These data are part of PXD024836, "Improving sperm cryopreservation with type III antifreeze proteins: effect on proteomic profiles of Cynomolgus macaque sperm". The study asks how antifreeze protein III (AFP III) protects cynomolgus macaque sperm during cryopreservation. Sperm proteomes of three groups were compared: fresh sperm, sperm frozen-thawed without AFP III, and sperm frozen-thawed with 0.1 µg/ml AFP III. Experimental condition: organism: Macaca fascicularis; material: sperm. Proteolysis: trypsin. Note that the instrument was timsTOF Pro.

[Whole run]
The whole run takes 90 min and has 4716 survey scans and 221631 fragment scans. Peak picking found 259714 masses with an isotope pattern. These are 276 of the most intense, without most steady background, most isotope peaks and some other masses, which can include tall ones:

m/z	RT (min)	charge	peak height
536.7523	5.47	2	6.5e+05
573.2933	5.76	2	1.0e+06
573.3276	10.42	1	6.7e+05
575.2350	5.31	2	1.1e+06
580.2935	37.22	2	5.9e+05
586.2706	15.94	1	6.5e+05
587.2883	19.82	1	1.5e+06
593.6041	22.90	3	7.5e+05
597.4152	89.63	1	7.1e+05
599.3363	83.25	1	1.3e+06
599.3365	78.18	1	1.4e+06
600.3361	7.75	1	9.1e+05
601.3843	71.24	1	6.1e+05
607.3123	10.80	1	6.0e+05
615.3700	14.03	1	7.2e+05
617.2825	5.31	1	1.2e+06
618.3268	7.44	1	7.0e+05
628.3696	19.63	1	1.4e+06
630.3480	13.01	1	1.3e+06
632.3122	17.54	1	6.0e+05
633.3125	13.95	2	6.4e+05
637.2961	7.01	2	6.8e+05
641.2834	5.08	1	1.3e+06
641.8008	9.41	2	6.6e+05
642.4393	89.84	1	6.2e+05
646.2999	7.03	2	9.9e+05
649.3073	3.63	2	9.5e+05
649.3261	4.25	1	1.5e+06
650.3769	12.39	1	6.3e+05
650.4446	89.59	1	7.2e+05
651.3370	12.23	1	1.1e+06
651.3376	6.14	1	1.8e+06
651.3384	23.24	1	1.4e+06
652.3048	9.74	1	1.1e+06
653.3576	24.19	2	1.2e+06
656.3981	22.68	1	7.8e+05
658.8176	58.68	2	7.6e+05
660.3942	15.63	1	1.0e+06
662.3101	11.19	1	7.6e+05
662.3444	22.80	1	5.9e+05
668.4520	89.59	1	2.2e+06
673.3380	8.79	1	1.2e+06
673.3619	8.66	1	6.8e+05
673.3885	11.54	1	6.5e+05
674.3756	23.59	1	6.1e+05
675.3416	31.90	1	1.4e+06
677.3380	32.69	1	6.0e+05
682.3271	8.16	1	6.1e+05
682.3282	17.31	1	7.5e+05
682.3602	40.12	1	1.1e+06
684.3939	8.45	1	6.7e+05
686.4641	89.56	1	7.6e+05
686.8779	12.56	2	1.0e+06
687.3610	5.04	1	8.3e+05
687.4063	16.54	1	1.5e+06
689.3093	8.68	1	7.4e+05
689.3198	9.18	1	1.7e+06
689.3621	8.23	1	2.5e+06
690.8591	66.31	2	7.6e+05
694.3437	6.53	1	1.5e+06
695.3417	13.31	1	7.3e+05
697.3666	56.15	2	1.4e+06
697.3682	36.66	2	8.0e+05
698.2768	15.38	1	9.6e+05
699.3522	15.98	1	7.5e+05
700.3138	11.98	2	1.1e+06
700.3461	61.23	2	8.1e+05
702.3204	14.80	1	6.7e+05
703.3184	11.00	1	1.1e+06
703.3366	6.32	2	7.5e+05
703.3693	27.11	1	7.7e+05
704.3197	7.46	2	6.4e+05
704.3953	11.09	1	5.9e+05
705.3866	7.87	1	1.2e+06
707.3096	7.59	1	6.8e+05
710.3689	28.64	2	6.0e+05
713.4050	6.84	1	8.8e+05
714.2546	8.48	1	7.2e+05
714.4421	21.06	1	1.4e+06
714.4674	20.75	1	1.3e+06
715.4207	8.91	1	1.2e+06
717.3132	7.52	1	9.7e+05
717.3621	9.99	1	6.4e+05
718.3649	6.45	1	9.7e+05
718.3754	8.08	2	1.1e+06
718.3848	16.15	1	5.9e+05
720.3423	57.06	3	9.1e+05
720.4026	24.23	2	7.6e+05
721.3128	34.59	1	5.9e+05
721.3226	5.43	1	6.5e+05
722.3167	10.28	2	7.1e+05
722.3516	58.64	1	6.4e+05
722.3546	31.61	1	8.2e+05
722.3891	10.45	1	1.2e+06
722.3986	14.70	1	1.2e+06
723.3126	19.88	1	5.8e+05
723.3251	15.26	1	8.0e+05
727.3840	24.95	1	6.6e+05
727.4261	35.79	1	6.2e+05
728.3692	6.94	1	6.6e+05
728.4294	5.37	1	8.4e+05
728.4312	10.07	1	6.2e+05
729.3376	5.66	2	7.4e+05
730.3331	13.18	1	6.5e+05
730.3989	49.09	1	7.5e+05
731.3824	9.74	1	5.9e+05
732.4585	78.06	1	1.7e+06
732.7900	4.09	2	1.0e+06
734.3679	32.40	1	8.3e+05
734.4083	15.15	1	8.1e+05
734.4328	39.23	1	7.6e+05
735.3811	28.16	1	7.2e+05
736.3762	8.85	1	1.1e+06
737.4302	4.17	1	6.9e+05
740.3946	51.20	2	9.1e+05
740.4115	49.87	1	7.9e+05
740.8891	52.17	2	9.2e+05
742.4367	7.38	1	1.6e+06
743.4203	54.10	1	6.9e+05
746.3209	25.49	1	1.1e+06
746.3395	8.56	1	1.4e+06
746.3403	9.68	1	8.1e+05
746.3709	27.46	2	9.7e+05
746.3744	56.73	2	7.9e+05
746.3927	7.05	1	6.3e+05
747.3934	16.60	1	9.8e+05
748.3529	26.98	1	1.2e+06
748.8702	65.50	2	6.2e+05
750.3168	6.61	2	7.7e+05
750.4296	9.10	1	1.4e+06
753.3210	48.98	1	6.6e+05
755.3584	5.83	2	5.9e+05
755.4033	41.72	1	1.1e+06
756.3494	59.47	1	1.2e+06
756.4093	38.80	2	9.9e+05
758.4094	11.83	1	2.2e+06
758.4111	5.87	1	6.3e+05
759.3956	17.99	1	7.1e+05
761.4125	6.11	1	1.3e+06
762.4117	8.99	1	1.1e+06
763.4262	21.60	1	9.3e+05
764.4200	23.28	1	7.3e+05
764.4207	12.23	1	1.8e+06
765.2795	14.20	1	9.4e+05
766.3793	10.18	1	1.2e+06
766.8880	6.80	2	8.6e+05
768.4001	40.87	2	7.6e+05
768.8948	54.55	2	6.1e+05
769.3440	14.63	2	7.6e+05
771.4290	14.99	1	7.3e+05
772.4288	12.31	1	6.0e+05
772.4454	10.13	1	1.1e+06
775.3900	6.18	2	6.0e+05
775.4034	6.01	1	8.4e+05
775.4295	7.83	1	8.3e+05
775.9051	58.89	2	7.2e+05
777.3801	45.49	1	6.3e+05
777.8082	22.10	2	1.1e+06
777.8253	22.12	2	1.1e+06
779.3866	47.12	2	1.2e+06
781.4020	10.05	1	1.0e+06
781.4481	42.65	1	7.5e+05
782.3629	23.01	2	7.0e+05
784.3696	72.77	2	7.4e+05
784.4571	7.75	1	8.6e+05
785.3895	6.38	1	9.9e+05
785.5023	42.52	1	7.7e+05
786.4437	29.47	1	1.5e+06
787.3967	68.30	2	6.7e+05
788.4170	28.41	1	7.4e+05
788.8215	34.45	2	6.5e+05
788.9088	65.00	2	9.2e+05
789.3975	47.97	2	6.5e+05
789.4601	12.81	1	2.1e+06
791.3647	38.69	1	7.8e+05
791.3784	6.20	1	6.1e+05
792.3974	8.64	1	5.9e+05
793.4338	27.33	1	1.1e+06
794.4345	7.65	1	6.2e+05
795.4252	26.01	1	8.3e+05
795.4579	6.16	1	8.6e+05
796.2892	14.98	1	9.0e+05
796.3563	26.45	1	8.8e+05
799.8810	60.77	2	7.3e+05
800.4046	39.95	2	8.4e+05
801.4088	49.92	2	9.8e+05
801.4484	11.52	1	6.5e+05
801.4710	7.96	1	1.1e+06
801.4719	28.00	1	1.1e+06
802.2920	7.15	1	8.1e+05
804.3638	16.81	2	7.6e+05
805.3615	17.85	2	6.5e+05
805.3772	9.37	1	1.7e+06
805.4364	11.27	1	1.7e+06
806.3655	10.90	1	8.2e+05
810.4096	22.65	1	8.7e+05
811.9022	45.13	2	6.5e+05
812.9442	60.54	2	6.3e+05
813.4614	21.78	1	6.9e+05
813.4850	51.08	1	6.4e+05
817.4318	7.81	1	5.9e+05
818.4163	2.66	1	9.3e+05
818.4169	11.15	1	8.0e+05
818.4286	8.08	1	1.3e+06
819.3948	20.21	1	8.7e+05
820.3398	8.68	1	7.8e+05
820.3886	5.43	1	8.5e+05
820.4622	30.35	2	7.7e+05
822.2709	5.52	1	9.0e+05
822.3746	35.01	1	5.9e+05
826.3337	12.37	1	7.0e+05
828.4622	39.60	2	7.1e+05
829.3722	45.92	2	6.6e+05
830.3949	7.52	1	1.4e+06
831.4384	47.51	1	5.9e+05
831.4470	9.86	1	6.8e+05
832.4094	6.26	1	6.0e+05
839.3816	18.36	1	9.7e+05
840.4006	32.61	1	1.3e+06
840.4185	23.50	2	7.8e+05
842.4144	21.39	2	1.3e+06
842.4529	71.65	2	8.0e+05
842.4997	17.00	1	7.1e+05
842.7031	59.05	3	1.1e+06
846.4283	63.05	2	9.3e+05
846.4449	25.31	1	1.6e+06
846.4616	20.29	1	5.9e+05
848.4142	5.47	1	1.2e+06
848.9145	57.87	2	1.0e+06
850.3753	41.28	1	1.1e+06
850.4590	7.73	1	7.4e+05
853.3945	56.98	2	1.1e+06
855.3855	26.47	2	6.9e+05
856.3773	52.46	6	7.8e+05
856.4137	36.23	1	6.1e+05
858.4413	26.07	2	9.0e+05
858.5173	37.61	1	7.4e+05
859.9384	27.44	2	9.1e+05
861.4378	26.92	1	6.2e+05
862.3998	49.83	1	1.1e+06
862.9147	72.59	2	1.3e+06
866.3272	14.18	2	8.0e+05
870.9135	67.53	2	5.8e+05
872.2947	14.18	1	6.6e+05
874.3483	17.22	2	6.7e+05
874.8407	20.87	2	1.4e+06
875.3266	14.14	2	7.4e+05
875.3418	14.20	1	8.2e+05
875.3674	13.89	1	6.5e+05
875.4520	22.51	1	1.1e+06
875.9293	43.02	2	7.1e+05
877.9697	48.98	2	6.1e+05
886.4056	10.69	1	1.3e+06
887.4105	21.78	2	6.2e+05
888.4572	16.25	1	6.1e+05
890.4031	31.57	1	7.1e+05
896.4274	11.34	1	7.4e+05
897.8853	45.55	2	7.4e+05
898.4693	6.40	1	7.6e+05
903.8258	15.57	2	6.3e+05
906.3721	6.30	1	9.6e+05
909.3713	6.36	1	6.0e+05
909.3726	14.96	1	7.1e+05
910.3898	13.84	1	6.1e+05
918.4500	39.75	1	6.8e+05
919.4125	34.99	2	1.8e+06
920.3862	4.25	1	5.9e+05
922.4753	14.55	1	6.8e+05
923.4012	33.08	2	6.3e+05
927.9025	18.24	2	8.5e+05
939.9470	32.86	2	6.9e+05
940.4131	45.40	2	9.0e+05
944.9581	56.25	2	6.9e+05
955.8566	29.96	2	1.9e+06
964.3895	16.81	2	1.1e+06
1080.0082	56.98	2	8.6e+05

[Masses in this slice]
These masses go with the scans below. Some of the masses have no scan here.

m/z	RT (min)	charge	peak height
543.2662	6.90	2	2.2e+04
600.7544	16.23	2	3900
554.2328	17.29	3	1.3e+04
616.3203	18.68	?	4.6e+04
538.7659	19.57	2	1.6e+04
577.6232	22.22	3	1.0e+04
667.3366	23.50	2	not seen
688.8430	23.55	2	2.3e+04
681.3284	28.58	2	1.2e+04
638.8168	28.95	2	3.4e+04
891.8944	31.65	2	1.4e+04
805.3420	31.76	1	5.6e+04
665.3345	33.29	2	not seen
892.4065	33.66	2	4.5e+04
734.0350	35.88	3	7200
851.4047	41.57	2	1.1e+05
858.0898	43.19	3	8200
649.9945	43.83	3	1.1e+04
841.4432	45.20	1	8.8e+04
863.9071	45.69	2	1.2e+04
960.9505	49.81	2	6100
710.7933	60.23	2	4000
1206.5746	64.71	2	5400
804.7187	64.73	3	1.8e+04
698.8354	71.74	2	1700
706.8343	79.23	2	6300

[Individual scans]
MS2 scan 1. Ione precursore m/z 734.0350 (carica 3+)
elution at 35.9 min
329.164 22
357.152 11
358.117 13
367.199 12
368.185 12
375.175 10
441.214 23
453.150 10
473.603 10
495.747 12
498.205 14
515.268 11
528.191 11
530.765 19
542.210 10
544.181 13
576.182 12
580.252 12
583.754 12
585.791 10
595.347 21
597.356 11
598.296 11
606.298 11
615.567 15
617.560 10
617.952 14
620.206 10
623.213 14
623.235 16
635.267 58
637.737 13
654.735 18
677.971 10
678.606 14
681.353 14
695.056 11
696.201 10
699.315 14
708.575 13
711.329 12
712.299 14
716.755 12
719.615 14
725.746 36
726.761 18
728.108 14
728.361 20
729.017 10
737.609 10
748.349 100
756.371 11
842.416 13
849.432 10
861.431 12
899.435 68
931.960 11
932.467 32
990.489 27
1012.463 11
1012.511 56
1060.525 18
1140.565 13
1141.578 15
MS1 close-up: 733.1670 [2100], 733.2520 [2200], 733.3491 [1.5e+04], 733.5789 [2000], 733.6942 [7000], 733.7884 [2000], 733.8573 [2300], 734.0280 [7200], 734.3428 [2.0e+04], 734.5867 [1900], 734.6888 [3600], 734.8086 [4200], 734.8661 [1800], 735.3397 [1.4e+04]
Peak annotations:
y3+: 498.205
y4+: 635.267
y5+: 748.349
y6+: 861.431
y8+: 1060.525
y8++: 530.765
b5+: 595.347
b7+: 842.416
b8+: 899.435
b9+: 1012.511
b10+: 1140.565
b11++: 606.298
b16++: 931.960
b3-H2O+: 367.199
b3-NH3+: 368.185
b8-H2O++: 441.214
parent-NH3+++: 728.361
b10+ 13C: 1141.578
Suggested sequence: RVEPIC(+57.02)SGLQAQILHC(+57.02)YR
Confidence: 0.99

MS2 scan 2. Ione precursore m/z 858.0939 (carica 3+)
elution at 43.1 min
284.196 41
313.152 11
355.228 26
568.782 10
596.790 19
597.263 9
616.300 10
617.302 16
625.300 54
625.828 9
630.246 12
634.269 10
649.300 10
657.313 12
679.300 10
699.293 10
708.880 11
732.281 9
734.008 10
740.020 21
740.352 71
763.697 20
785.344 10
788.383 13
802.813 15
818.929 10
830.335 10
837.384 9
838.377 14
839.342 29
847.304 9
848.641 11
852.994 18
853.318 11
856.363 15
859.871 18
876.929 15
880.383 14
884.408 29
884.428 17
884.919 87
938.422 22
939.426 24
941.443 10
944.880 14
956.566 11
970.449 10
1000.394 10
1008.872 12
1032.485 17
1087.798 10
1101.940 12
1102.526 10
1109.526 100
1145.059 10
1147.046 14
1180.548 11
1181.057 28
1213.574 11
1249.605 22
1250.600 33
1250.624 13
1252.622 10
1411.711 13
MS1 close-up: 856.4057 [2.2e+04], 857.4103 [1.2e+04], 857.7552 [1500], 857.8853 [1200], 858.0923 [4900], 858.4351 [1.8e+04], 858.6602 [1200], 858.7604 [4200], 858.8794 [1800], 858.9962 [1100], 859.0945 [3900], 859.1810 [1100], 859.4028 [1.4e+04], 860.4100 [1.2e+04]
Peak annotations:
y5+: 649.300
y7+: 837.384
y8+: 938.422
y11+: 1249.605
y11++: 625.300
y19++: 1032.485
y21++: 1109.526
y22++: 1145.059
y22+++: 763.697
y23++: 1180.548
b3+: 284.196
b4+: 355.228
y11-H2O++: 616.300
y8+ 13C: 939.426
y23++ 13C: 1181.057
y11+ 13C: 1250.600
Suggested sequence: VLAAPGPTDETTGIPTLTSTSYSHR
Confidence: 0.90

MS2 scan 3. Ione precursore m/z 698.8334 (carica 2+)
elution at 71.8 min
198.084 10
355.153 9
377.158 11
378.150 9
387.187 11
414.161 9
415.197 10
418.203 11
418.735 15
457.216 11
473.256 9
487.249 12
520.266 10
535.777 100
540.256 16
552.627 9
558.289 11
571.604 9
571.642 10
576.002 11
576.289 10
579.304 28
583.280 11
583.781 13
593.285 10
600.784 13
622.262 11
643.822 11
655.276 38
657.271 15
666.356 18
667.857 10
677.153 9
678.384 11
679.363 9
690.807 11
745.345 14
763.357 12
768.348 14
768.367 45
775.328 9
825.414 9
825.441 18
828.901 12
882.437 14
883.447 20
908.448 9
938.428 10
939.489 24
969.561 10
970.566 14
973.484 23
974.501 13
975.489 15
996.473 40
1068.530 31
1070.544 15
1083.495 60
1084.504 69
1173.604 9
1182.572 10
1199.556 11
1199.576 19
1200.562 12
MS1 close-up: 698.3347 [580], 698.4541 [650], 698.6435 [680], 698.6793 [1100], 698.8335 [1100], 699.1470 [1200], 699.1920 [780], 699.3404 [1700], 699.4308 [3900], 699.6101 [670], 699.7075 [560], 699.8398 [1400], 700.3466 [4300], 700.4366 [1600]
Peak annotations:
y4+: 540.256
y5+: 655.276
y6+: 768.367
y8+: 996.473
y9+: 1083.495
y10+: 1182.572
y10-NH3++: 583.280
y10-NH3++ 13C: 583.781
y9+ 13C: 1084.504
Suggested sequence: DVVSDLIDSFMR
Confidence: 0.99

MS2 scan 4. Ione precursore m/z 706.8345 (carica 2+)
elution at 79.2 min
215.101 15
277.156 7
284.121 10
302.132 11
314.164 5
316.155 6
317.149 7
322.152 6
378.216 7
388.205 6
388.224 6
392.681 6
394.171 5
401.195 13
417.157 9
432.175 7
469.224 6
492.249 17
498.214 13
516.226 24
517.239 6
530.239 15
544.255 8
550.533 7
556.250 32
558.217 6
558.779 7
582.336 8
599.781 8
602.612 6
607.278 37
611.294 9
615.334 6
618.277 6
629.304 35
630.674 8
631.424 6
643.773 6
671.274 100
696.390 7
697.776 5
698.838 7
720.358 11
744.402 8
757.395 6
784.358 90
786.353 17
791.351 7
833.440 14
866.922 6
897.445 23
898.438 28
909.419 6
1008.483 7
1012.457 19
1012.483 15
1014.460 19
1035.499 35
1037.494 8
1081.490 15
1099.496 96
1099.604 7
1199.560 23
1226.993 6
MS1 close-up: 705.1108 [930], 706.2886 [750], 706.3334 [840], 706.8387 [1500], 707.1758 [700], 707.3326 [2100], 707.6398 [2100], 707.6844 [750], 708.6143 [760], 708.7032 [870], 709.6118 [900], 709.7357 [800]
Relative to scan 3, this peptide measures about 16.00 Da heavier. Moved by the same mass: that scan's y4+ to 556.250, y5+ to 671.274, y6+ to 784.358, y8+ to 1012.483, y9+ to 1099.496.
Peak annotations:
y2+: 322.152
y3+: 469.224
y4+: 556.250
y5+: 671.274
y6+: 784.358
y6++: 392.681
y7+: 897.445
y8+: 1012.483
y9+: 1099.496
y10++: 599.781
b2+: 215.101
b3+: 314.164
b4+: 401.195
b5+: 516.226
b6+: 629.304
y4-CH4SO+: 492.249
y5-CH4SO+: 607.278
y6-CH4SO+: 720.358
y7-CH4SO+: 833.440
y9-CH4SO+: 1035.499
y9-H2O+: 1081.490
b5-H2O+: 498.214
b6-H2O+: 611.294
VSD-H2O internal: 284.121
VSD internal: 302.132
Suggested sequence: DVVSDLIDSFM(+15.99)R
Confidence: 0.99

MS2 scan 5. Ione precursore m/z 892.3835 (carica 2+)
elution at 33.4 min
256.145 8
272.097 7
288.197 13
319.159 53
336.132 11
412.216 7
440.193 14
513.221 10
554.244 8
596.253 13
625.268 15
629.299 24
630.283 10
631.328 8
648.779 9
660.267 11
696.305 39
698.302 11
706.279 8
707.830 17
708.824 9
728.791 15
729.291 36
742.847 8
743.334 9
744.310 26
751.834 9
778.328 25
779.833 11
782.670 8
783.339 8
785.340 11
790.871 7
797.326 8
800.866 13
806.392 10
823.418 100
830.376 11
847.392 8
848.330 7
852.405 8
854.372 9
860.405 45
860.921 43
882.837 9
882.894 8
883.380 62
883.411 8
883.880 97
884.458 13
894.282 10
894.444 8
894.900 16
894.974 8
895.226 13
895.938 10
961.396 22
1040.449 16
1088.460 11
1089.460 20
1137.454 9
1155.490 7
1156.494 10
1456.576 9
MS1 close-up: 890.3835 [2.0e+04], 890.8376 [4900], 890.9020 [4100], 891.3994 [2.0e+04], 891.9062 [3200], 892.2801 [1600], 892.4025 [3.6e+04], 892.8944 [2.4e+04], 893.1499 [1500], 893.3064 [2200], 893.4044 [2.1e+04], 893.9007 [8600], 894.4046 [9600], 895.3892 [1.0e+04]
Peak annotations: none made
Suggested sequence: no reliable match

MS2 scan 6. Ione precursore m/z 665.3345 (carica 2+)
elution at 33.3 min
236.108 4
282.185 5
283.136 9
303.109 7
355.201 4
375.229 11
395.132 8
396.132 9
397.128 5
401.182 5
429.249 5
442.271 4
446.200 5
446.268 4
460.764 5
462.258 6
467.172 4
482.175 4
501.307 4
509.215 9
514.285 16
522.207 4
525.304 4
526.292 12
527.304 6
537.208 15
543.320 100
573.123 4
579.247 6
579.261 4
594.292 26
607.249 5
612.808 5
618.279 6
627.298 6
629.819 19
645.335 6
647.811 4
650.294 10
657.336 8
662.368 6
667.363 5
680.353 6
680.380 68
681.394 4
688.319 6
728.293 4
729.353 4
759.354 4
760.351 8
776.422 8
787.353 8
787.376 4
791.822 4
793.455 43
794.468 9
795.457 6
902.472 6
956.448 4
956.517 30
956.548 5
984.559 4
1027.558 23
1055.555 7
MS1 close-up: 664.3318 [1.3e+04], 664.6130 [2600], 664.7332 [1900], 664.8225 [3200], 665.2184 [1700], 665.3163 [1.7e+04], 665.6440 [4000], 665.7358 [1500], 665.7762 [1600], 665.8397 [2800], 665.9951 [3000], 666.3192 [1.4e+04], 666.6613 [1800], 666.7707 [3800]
Peak annotations:
y3+: 375.229
y4+: 446.268
y5+: 543.320
y6+: 680.380
y7+: 793.455
y8+: 956.517
y9+: 1027.558
y9++: 514.285
y10++: 594.292
y11++: 629.819
b3+: 303.109
b5+: 537.208
b6+: 650.294
b7+: 787.353
y4-NH3+: 429.249
y5-H2O+: 525.304
y5-NH3+: 526.292
y6-H2O+: 662.368
y7-NH3+: 776.422
a5+: 509.215
a7+: 759.354
C(+57.02)AY internal: 395.132
Suggested sequence: AAC(+57.02)AYLHPALSR
Confidence: 0.99

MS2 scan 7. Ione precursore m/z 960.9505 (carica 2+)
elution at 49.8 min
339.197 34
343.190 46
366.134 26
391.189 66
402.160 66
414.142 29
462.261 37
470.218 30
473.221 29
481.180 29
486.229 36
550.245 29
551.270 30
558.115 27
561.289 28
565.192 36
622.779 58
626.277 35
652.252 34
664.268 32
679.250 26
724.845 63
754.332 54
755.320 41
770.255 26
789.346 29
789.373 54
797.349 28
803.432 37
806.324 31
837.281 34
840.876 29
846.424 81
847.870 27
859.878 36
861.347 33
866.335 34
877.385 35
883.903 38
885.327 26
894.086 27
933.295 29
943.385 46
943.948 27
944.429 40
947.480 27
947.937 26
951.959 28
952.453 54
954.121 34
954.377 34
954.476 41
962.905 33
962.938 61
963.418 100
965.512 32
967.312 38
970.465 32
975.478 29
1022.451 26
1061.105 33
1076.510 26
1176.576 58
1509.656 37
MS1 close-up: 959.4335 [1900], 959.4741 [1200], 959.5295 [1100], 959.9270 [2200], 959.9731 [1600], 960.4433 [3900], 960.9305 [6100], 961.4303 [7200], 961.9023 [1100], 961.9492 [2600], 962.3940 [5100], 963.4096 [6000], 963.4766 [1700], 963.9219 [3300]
Peak annotations:
y3+: 391.189
y5+: 561.289
y8+: 846.424
y11+: 1176.576
b7-H2O+: 626.277
parent-H2O++: 951.959
parent-NH3++: 952.453
Suggested sequence: LAGTDGETTTQGLDGLSER
Confidence: 0.55

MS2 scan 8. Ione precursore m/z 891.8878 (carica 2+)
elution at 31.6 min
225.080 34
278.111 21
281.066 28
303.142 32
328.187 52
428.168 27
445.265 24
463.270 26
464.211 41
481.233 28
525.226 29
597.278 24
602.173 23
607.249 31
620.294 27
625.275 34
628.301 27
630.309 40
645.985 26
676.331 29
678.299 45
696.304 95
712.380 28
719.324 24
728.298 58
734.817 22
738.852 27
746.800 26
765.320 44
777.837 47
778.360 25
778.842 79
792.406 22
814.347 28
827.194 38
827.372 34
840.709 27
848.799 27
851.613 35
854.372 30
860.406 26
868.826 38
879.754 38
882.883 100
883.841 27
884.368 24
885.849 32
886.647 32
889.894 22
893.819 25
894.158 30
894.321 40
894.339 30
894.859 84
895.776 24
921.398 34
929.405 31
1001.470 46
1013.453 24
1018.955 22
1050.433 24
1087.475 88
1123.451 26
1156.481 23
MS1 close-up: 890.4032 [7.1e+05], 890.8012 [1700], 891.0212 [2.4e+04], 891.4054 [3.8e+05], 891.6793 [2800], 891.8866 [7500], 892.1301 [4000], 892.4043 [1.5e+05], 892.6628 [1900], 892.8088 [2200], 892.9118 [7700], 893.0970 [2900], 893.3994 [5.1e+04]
Peak annotations:
y4+: 481.233
y5+: 628.301
y7+: 929.405
y9+: 1087.475
y12++: 728.298
y13++: 777.837
y14++: 827.372
b3+: 328.187
b5+: 625.275
b6+: 696.304
b8+: 854.372
y4-NH3+: 464.211
b5-H2O+: 607.249
b6-H2O+: 678.299
b7-H2O+: 765.320
a5+: 597.278
parent-H2O++: 882.883
Suggested sequence: EVVC(+57.02)HASAWDFYNGK
Confidence: 0.99

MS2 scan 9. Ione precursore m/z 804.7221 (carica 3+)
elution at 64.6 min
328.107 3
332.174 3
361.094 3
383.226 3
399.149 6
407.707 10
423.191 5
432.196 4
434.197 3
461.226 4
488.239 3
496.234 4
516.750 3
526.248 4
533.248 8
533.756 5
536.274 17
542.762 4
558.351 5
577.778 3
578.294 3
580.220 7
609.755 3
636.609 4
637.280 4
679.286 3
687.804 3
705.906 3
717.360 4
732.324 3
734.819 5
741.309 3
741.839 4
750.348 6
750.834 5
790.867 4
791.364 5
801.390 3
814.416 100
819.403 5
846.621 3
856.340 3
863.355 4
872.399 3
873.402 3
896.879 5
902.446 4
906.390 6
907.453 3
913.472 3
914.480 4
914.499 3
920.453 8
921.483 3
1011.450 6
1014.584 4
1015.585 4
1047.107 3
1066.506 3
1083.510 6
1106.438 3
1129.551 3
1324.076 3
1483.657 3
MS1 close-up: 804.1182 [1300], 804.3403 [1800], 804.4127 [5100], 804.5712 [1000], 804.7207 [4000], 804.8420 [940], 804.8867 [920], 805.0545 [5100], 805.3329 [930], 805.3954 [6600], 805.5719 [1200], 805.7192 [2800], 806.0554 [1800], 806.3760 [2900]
Peak annotations:
y3+: 432.196
y4+: 533.248
y6+: 717.360
y7+: 814.416
y7++: 407.707
y8+: 913.472
y10+: 1129.551
b4+: 423.191
b5+: 536.274
b7+: 819.403
b8+: 920.453
b9+: 1083.510
b10++: 577.778
b7-H2O+: 801.390
b8-H2O+: 902.446
b14-H2O++: 790.867
PALT internal: 383.226
b14-H2O++ 13C: 791.364
Suggested sequence: HLGDIPWTYAEDTVPALTPC(+57.02)R
Confidence: 0.99

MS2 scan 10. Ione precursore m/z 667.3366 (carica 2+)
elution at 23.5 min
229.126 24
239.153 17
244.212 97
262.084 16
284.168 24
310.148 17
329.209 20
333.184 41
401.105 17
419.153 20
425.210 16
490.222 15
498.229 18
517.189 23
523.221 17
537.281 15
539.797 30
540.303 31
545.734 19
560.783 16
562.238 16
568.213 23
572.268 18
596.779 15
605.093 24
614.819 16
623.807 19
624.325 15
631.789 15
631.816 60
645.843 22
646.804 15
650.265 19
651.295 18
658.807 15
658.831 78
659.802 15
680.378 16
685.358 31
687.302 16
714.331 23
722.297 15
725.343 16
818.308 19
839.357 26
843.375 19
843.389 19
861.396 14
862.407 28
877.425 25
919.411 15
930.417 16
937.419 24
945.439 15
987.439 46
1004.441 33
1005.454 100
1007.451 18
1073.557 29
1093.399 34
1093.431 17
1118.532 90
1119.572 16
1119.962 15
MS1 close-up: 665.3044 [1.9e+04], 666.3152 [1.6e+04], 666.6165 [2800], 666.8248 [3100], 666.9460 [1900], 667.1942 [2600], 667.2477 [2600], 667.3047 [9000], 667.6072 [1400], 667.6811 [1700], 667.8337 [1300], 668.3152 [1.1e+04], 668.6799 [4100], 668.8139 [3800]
Peak annotations:
y2+: 284.168
y6+: 714.331
y7+: 861.396
y9+: 1005.454
y10+: 1118.532
b9+: 937.419
y7-H2O+: 843.389
y8-H2O+: 930.417
y9-H2O+: 987.439
b9-H2O+: 919.411
Suggested sequence: SKLGSFSDDLHK
Confidence: 0.99

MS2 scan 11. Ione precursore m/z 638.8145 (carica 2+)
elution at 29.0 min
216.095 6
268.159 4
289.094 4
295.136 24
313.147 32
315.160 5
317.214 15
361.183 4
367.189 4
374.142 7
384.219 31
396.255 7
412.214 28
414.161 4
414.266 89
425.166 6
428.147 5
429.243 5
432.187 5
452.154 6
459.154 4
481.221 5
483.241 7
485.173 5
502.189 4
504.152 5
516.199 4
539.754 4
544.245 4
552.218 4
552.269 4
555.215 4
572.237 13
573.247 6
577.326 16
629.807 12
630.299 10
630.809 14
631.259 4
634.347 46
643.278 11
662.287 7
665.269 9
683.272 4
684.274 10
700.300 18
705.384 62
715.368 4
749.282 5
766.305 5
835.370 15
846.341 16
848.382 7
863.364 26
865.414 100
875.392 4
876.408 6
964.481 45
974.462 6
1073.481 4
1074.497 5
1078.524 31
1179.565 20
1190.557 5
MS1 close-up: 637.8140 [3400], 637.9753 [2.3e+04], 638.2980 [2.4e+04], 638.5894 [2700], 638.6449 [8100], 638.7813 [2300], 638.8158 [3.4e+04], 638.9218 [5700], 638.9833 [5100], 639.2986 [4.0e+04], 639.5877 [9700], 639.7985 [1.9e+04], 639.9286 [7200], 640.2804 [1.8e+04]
Peak annotations:
y3+: 317.214
y4+: 414.266
y5+: 577.326
y6+: 634.347
y7+: 705.384
y8+: 865.414
y9+: 964.481
y10+: 1078.524
y11+: 1179.565
b3+: 313.147
b4+: 412.214
b5+: 572.237
b6+: 643.278
b7+: 700.300
b8+: 863.364
y4-H2O+: 396.255
y8-NH3+: 848.382
b3-H2O+: 295.136
b5-NH3+: 555.215
b7-NH3+: 683.272
b8-NH3+: 846.341
a4+: 384.219
a5+: 544.245
a8+: 835.370
parent-H2O++: 629.807
parent-NH3++: 630.299
TN internal: 216.095
C(+57.02)AG internal: 289.094
TNV internal: 315.160
NVC(+57.02) internal: 374.142
C(+57.02)AGY internal: 452.154
Suggested sequence: PTNVC(+57.02)AGYPLGK
Confidence: 0.99

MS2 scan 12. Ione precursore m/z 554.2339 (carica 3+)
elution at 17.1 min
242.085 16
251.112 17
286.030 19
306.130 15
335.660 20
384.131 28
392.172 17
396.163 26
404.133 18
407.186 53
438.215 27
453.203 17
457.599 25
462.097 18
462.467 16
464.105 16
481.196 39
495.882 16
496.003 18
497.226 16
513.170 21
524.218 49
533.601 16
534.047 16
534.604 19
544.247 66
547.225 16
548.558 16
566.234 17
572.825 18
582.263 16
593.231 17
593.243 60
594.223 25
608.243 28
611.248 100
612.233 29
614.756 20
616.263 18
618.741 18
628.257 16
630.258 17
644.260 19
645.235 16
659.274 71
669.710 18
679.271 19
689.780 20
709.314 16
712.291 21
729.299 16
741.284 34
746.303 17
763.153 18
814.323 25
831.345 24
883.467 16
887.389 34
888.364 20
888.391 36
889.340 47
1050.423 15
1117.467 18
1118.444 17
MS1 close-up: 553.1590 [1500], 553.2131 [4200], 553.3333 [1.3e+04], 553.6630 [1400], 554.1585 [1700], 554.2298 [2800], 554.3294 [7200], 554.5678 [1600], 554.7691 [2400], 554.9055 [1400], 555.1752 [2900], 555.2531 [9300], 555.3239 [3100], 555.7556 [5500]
Peak annotations: none made
Suggested sequence: unidentified

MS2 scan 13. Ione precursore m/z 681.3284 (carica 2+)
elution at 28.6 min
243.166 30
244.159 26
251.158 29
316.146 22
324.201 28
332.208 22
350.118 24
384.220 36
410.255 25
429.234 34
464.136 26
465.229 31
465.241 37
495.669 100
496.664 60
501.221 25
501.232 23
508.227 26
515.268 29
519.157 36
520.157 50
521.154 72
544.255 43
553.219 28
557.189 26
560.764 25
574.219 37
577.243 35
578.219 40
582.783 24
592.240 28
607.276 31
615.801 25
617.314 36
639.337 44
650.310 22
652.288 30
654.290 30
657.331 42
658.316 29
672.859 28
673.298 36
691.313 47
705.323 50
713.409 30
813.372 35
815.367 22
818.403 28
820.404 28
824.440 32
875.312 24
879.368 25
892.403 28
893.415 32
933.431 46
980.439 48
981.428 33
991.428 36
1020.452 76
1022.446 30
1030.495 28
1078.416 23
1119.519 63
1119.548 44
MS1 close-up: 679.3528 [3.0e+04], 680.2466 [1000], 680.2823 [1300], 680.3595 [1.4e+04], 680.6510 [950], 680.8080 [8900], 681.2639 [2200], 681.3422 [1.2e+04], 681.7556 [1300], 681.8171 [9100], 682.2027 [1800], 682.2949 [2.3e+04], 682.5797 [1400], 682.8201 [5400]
Peak annotations:
y6+: 705.323
y7+: 818.403
y8+: 933.431
y10+: 1119.548
b4+: 429.234
b5+: 544.255
b6+: 657.331
b6-H2O+: 639.337
Suggested sequence: LESVDLQSSRNN
Confidence: 0.70

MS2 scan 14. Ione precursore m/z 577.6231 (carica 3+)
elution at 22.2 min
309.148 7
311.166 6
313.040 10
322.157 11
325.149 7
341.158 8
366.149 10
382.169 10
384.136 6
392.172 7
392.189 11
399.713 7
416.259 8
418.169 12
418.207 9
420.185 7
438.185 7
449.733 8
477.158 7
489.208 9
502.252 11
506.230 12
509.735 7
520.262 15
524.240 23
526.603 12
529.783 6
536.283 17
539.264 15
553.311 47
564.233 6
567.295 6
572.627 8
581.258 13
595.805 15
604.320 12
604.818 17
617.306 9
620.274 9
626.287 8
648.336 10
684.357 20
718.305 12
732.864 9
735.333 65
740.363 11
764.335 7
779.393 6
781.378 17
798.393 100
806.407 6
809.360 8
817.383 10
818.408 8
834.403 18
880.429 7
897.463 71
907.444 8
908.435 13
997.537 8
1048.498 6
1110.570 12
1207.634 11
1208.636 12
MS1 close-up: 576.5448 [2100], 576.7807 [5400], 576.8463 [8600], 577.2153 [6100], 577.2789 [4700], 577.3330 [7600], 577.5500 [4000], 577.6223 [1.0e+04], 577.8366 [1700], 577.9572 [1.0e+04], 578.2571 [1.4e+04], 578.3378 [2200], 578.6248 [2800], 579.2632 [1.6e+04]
Peak annotations:
y3+: 416.259
y4+: 553.311
y5+: 684.357
y6+: 798.393
y7+: 897.463
y9+: 1110.570
y10+: 1207.634
y10++: 604.320
y13++: 740.363
b6+: 524.240
b8+: 735.333
b9+: 834.403
y4-NH3+: 536.283
y6-NH3+: 781.378
y7-NH3+: 880.429
y10-NH3++: 595.805
b5-NH3+: 420.185
b6-H2O+: 506.230
b8-NH3+: 718.305
b9-NH3+: 817.383
a9+: 806.407
PNV internal: 311.166
PNASPN internal: 581.258
y10++ 13C: 604.818
y10+ 13C: 1208.636
Suggested sequence: PGPNASPNVVNMHLQR
Confidence: 0.99

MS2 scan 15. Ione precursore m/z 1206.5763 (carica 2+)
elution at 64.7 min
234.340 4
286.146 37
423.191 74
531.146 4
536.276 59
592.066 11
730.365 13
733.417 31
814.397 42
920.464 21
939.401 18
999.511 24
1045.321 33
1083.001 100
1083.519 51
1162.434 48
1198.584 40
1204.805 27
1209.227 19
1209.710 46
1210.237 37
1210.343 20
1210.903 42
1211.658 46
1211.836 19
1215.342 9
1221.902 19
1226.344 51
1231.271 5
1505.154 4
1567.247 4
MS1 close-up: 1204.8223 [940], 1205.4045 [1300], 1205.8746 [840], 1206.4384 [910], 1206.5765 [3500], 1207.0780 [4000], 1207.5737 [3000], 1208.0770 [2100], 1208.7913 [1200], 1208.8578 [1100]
Peak annotations:
b4+: 423.191
b5+: 536.276
b8+: 920.464
b9+: 1083.519
Suggested sequence: HLGDIPWTYAEDTVPALTPC(+57.02)R
Confidence: 0.40

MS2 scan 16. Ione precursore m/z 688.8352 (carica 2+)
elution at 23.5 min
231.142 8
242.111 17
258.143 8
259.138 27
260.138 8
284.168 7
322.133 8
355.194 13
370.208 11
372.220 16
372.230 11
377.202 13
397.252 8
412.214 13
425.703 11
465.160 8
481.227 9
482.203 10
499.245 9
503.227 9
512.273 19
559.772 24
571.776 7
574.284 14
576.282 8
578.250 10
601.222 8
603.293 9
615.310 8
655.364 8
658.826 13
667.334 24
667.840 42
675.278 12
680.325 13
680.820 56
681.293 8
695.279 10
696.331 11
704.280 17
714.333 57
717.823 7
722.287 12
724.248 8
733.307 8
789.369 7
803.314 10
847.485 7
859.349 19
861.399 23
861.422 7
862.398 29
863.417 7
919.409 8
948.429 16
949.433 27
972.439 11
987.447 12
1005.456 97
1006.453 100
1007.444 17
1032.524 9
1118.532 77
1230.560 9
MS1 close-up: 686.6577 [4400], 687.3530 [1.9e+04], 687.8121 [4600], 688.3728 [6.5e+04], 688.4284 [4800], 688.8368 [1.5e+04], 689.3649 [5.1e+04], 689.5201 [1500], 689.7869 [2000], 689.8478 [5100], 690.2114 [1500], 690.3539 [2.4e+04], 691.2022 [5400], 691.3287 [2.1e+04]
Relative to scan 10, this peptide measures about 43.00 Da heavier. Shared peaks include that scan's y2+, y6+, y7+, y9+ and y10+.
Peak annotations:
y2+: 284.168
y3+: 397.252
y4+: 512.273
y6+: 714.333
y7+: 861.399
y8+: 948.429
y9+: 1005.456
y9++: 503.227
y10+: 1118.532
y10++: 559.772
b2+: 259.138
b3+: 372.220
b11+: 1230.560
y6-H2O+: 696.331
y9-H2O+: 987.447
b2-NH3+: 242.111
b3-NH3+: 355.194
b4-NH3+: 412.214
b5-NH3+: 499.245
b9-NH3++: 482.203
a2+: 231.142
parent-NH3++: 680.325
LGS internal: 258.143
SFS internal: 322.133
y9+ 13C: 1006.453
Suggested sequence: SK(+43.01)LGSFSDDLHK
Confidence: 0.90

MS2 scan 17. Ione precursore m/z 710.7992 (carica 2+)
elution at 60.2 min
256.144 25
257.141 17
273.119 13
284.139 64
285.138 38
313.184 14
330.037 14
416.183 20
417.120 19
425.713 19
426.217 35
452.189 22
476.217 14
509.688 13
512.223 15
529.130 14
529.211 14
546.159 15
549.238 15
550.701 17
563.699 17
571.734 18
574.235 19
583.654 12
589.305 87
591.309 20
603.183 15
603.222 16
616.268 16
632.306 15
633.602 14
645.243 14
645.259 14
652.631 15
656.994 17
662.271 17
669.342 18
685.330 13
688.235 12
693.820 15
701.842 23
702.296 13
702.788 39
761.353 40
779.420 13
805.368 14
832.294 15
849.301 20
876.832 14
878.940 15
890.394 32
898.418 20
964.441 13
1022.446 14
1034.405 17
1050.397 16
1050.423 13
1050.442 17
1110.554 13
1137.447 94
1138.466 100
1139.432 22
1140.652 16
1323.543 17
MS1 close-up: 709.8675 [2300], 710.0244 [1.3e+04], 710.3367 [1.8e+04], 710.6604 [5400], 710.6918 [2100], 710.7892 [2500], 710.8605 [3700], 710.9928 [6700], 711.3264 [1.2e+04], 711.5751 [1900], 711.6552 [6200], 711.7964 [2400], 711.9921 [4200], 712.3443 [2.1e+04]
Peak annotations:
y3+: 476.217
y4+: 589.305
y6+: 761.353
y7+: 890.394
y8+: 1050.423
y9+: 1137.447
y10+: 1323.543
y10++: 662.271
b2+: 284.139
b7+: 832.294
y2-NH3+: 273.119
a2+: 256.144
parent-NH3++: 702.296
Suggested sequence: PWSC(+57.02)EGDIWDR
Confidence: 0.99

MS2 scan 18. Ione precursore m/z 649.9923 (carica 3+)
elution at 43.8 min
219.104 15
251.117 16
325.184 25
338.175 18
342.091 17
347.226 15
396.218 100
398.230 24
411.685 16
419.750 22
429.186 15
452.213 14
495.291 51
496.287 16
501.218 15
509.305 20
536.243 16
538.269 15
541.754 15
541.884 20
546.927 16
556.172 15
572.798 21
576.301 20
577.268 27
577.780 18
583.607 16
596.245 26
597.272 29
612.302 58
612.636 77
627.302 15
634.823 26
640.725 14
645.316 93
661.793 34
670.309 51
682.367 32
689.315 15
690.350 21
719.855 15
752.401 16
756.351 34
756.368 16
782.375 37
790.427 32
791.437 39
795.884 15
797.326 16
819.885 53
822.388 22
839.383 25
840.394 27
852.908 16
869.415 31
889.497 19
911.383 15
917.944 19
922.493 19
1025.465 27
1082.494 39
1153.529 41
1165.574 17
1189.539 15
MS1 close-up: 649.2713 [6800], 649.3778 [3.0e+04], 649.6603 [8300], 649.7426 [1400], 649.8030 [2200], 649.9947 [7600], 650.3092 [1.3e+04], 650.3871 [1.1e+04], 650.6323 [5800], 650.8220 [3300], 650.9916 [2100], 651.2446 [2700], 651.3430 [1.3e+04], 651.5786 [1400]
Peak annotations:
y6+: 645.316
y7+: 782.375
y9+: 1025.465
y10+: 1082.494
y10++: 541.754
y11+: 1153.529
y11++: 577.268
y12++: 670.309
y15++: 819.885
y15+++: 546.927
y16++: 869.415
y17++: 917.944
b15++: 795.884
b16++: 852.908
y6-H2O+: 627.302
y8-NH3++: 411.685
y12-NH3++: 661.793
Suggested sequence: IPVQ(+0.98)AVWAGWGHASENPK
Confidence: 0.80
Other candidates: IPVQAVWAGWGHASENPK isolated at M+1 (confidence 0.10)
The 1 Da shift has two readings: isotope or deamidation.

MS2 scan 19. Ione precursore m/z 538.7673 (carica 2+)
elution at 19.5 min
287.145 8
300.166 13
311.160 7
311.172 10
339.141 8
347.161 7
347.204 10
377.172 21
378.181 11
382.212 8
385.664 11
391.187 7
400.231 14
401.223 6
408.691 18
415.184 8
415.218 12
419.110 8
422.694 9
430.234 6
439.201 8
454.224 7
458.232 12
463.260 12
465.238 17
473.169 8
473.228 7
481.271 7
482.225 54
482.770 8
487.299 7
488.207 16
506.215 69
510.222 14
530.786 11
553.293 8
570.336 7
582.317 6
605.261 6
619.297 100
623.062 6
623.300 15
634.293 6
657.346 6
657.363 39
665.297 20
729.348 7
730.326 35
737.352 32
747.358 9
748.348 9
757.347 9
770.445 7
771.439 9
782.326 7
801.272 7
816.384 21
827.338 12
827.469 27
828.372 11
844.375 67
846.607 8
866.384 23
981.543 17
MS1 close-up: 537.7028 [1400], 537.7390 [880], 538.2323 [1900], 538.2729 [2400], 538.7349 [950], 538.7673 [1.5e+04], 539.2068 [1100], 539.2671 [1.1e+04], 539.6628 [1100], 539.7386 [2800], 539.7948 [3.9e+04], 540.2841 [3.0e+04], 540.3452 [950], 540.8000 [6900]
Peak annotations:
y3+: 377.172
y4+: 506.215
y5+: 619.297
y6+: 747.358
y7+: 816.384
y7++: 408.691
y8++: 465.238
b4+: 458.232
y4-H2O+: 488.207
y6-H2O+: 729.348
y6-NH3+: 730.326
Suggested sequence: FLS(-18.01)QIESDR
Confidence: 0.90

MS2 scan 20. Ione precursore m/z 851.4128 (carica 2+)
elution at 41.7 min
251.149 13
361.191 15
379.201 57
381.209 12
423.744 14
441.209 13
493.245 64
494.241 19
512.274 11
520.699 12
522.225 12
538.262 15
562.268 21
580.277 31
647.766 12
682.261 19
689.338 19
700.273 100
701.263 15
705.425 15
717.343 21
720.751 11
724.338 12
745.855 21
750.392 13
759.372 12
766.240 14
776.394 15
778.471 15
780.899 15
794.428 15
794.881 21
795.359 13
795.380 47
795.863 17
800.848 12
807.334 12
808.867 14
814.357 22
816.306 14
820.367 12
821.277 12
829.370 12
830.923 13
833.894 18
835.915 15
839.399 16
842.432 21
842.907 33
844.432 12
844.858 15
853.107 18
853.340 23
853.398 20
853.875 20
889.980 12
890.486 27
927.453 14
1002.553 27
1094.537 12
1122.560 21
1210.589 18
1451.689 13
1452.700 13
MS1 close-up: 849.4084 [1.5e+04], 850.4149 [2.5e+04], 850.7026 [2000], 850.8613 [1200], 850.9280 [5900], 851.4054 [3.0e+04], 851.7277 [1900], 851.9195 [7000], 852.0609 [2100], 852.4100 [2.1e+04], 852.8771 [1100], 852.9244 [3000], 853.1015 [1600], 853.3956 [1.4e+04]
Peak annotations:
y5+: 700.273
y9+: 1122.560
y12+: 1451.689
y13++: 794.881
b2+: 251.149
b3+: 379.201
b4+: 493.245
b5+: 580.277
b7+: 776.394
b9+: 1002.553
y4-H2O+: 522.225
y5-H2O+: 682.261
y6-H2O+: 795.359
y12-H2O++: 717.343
b3-H2O+: 361.191
b5-H2O+: 562.268
b7-NH3+: 759.372
parent-H2O++: 842.432
parent-NH3++: 842.907
y12+ 13C: 1452.700
Suggested sequence: LHQNSPVLIC(+57.02)MDFK
Confidence: 0.99

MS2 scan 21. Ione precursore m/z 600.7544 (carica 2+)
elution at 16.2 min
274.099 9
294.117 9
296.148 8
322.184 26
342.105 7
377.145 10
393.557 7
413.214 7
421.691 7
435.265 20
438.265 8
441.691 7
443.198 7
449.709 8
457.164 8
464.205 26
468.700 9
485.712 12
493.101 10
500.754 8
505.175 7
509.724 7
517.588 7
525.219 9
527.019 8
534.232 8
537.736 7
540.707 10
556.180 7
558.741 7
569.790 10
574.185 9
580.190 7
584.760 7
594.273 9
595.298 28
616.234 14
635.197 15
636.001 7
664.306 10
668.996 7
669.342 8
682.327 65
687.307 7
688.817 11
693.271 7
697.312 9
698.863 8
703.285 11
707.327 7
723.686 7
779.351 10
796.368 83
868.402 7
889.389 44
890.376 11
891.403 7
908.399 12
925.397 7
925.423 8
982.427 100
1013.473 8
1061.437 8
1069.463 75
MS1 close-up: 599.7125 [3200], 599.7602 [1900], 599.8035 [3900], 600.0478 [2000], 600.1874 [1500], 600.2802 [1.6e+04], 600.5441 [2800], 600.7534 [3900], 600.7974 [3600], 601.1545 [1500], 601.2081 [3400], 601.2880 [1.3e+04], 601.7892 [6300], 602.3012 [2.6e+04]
Peak annotations:
y2+: 322.184
y3+: 435.265
y4+: 595.298
y5+: 682.327
y6+: 796.368
y7+: 925.423
y8+: 982.427
y9+: 1069.463
y6-NH3+: 779.351
SGE internal: 274.099
Suggested sequence: MSGENSC(+57.02)IFR
Confidence: 0.99

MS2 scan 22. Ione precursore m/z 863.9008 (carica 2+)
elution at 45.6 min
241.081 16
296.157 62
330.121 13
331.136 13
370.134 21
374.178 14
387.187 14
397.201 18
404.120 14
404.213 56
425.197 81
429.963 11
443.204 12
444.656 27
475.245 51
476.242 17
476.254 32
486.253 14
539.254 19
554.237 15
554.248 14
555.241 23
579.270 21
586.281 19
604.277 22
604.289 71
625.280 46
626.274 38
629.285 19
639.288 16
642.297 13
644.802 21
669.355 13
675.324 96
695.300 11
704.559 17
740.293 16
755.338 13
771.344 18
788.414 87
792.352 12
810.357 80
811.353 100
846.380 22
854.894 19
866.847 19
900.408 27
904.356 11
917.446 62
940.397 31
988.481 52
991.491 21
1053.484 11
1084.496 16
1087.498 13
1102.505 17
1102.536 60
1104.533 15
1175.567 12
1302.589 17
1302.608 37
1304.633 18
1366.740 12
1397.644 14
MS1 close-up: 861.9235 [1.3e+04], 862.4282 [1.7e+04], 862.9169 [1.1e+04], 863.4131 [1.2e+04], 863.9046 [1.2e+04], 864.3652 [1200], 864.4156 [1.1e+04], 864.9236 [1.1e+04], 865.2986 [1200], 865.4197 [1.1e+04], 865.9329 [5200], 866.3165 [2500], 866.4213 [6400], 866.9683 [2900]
Peak annotations:
y3+: 404.213
y4+: 475.245
y5+: 604.289
y6+: 675.324
y7+: 788.414
y8+: 917.446
y9+: 988.481
y10+: 1102.536
y12+: 1302.608
b3+: 296.157
b4+: 425.197
b5+: 554.248
b6+: 625.280
b8+: 810.357
y3-NH3+: 387.187
y5-H2O+: 586.281
y8-NH3+: 900.408
b8-H2O+: 792.352
parent-H2O++: 854.894
Suggested sequence: (-17.03)-QALEEANAELAEAQEK
Confidence: 0.99

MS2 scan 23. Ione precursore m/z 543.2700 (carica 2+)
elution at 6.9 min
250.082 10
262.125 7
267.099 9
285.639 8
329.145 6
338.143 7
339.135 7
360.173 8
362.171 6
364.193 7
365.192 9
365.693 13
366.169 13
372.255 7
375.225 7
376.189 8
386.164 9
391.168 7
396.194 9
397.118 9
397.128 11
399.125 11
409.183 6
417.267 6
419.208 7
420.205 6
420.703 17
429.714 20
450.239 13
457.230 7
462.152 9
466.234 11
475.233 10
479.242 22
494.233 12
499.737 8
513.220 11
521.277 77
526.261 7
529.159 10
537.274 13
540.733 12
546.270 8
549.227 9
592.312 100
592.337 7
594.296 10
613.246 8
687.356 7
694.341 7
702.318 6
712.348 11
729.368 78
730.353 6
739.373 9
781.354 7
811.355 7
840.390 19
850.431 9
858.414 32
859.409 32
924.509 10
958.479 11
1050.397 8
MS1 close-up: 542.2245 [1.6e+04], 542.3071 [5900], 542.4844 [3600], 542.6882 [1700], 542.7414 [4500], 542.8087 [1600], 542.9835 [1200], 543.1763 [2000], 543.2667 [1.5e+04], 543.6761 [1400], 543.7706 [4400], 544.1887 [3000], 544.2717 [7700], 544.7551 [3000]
Peak annotations:
y4+: 450.239
y5+: 521.277
y6+: 592.312
y7+: 729.368
y7++: 365.192
y8+: 858.414
y8++: 429.714
y9++: 479.242
b5+: 494.233
y7-NH3+: 712.348
y8-H2O+: 840.390
y8-H2O++: 420.703
a5+: 466.234
EHA internal: 338.143
Suggested sequence: GAVEHAAAFGR
Confidence: 0.99

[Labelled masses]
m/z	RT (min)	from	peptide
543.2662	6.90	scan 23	GAVEHAAAFGR
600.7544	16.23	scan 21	MSGENSC(+57.02)IFR
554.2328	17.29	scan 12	unknown
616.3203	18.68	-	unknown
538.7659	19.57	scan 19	FLS(-18.01)QIESDR
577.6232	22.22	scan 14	PGPNASPNVVNMHLQR
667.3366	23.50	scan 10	SKLGSFSDDLHK
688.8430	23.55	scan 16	SK(+43.01)LGSFSDDLHK
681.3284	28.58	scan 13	LESVDLQSSRNN (uncertain)
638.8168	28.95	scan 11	PTNVC(+57.02)AGYPLGK
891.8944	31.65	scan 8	EVVC(+57.02)HASAWDFYNGK
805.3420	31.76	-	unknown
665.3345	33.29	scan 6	AAC(+57.02)AYLHPALSR
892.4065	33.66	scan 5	unknown
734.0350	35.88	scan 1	RVEPIC(+57.02)SGLQAQILHC(+57.02)YR
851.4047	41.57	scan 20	LHQNSPVLIC(+57.02)MDFK
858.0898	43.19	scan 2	VLAAPGPTDETTGIPTLTSTSYSHR
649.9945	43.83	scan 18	IPVQ(+0.98)AVWAGWGHASENPK (uncertain)
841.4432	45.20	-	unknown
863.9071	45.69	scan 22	(-17.03)-QALEEANAELAEAQEK
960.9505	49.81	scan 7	LAGTDGETTTQGLDGLSER (uncertain)
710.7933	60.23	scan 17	PWSC(+57.02)EGDIWDR
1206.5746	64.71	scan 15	HLGDIPWTYAEDTVPALTPC(+57.02)R (only a guess)
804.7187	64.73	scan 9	HLGDIPWTYAEDTVPALTPC(+57.02)R
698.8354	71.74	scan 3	DVVSDLIDSFMR
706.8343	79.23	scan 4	DVVSDLIDSFM(+15.99)R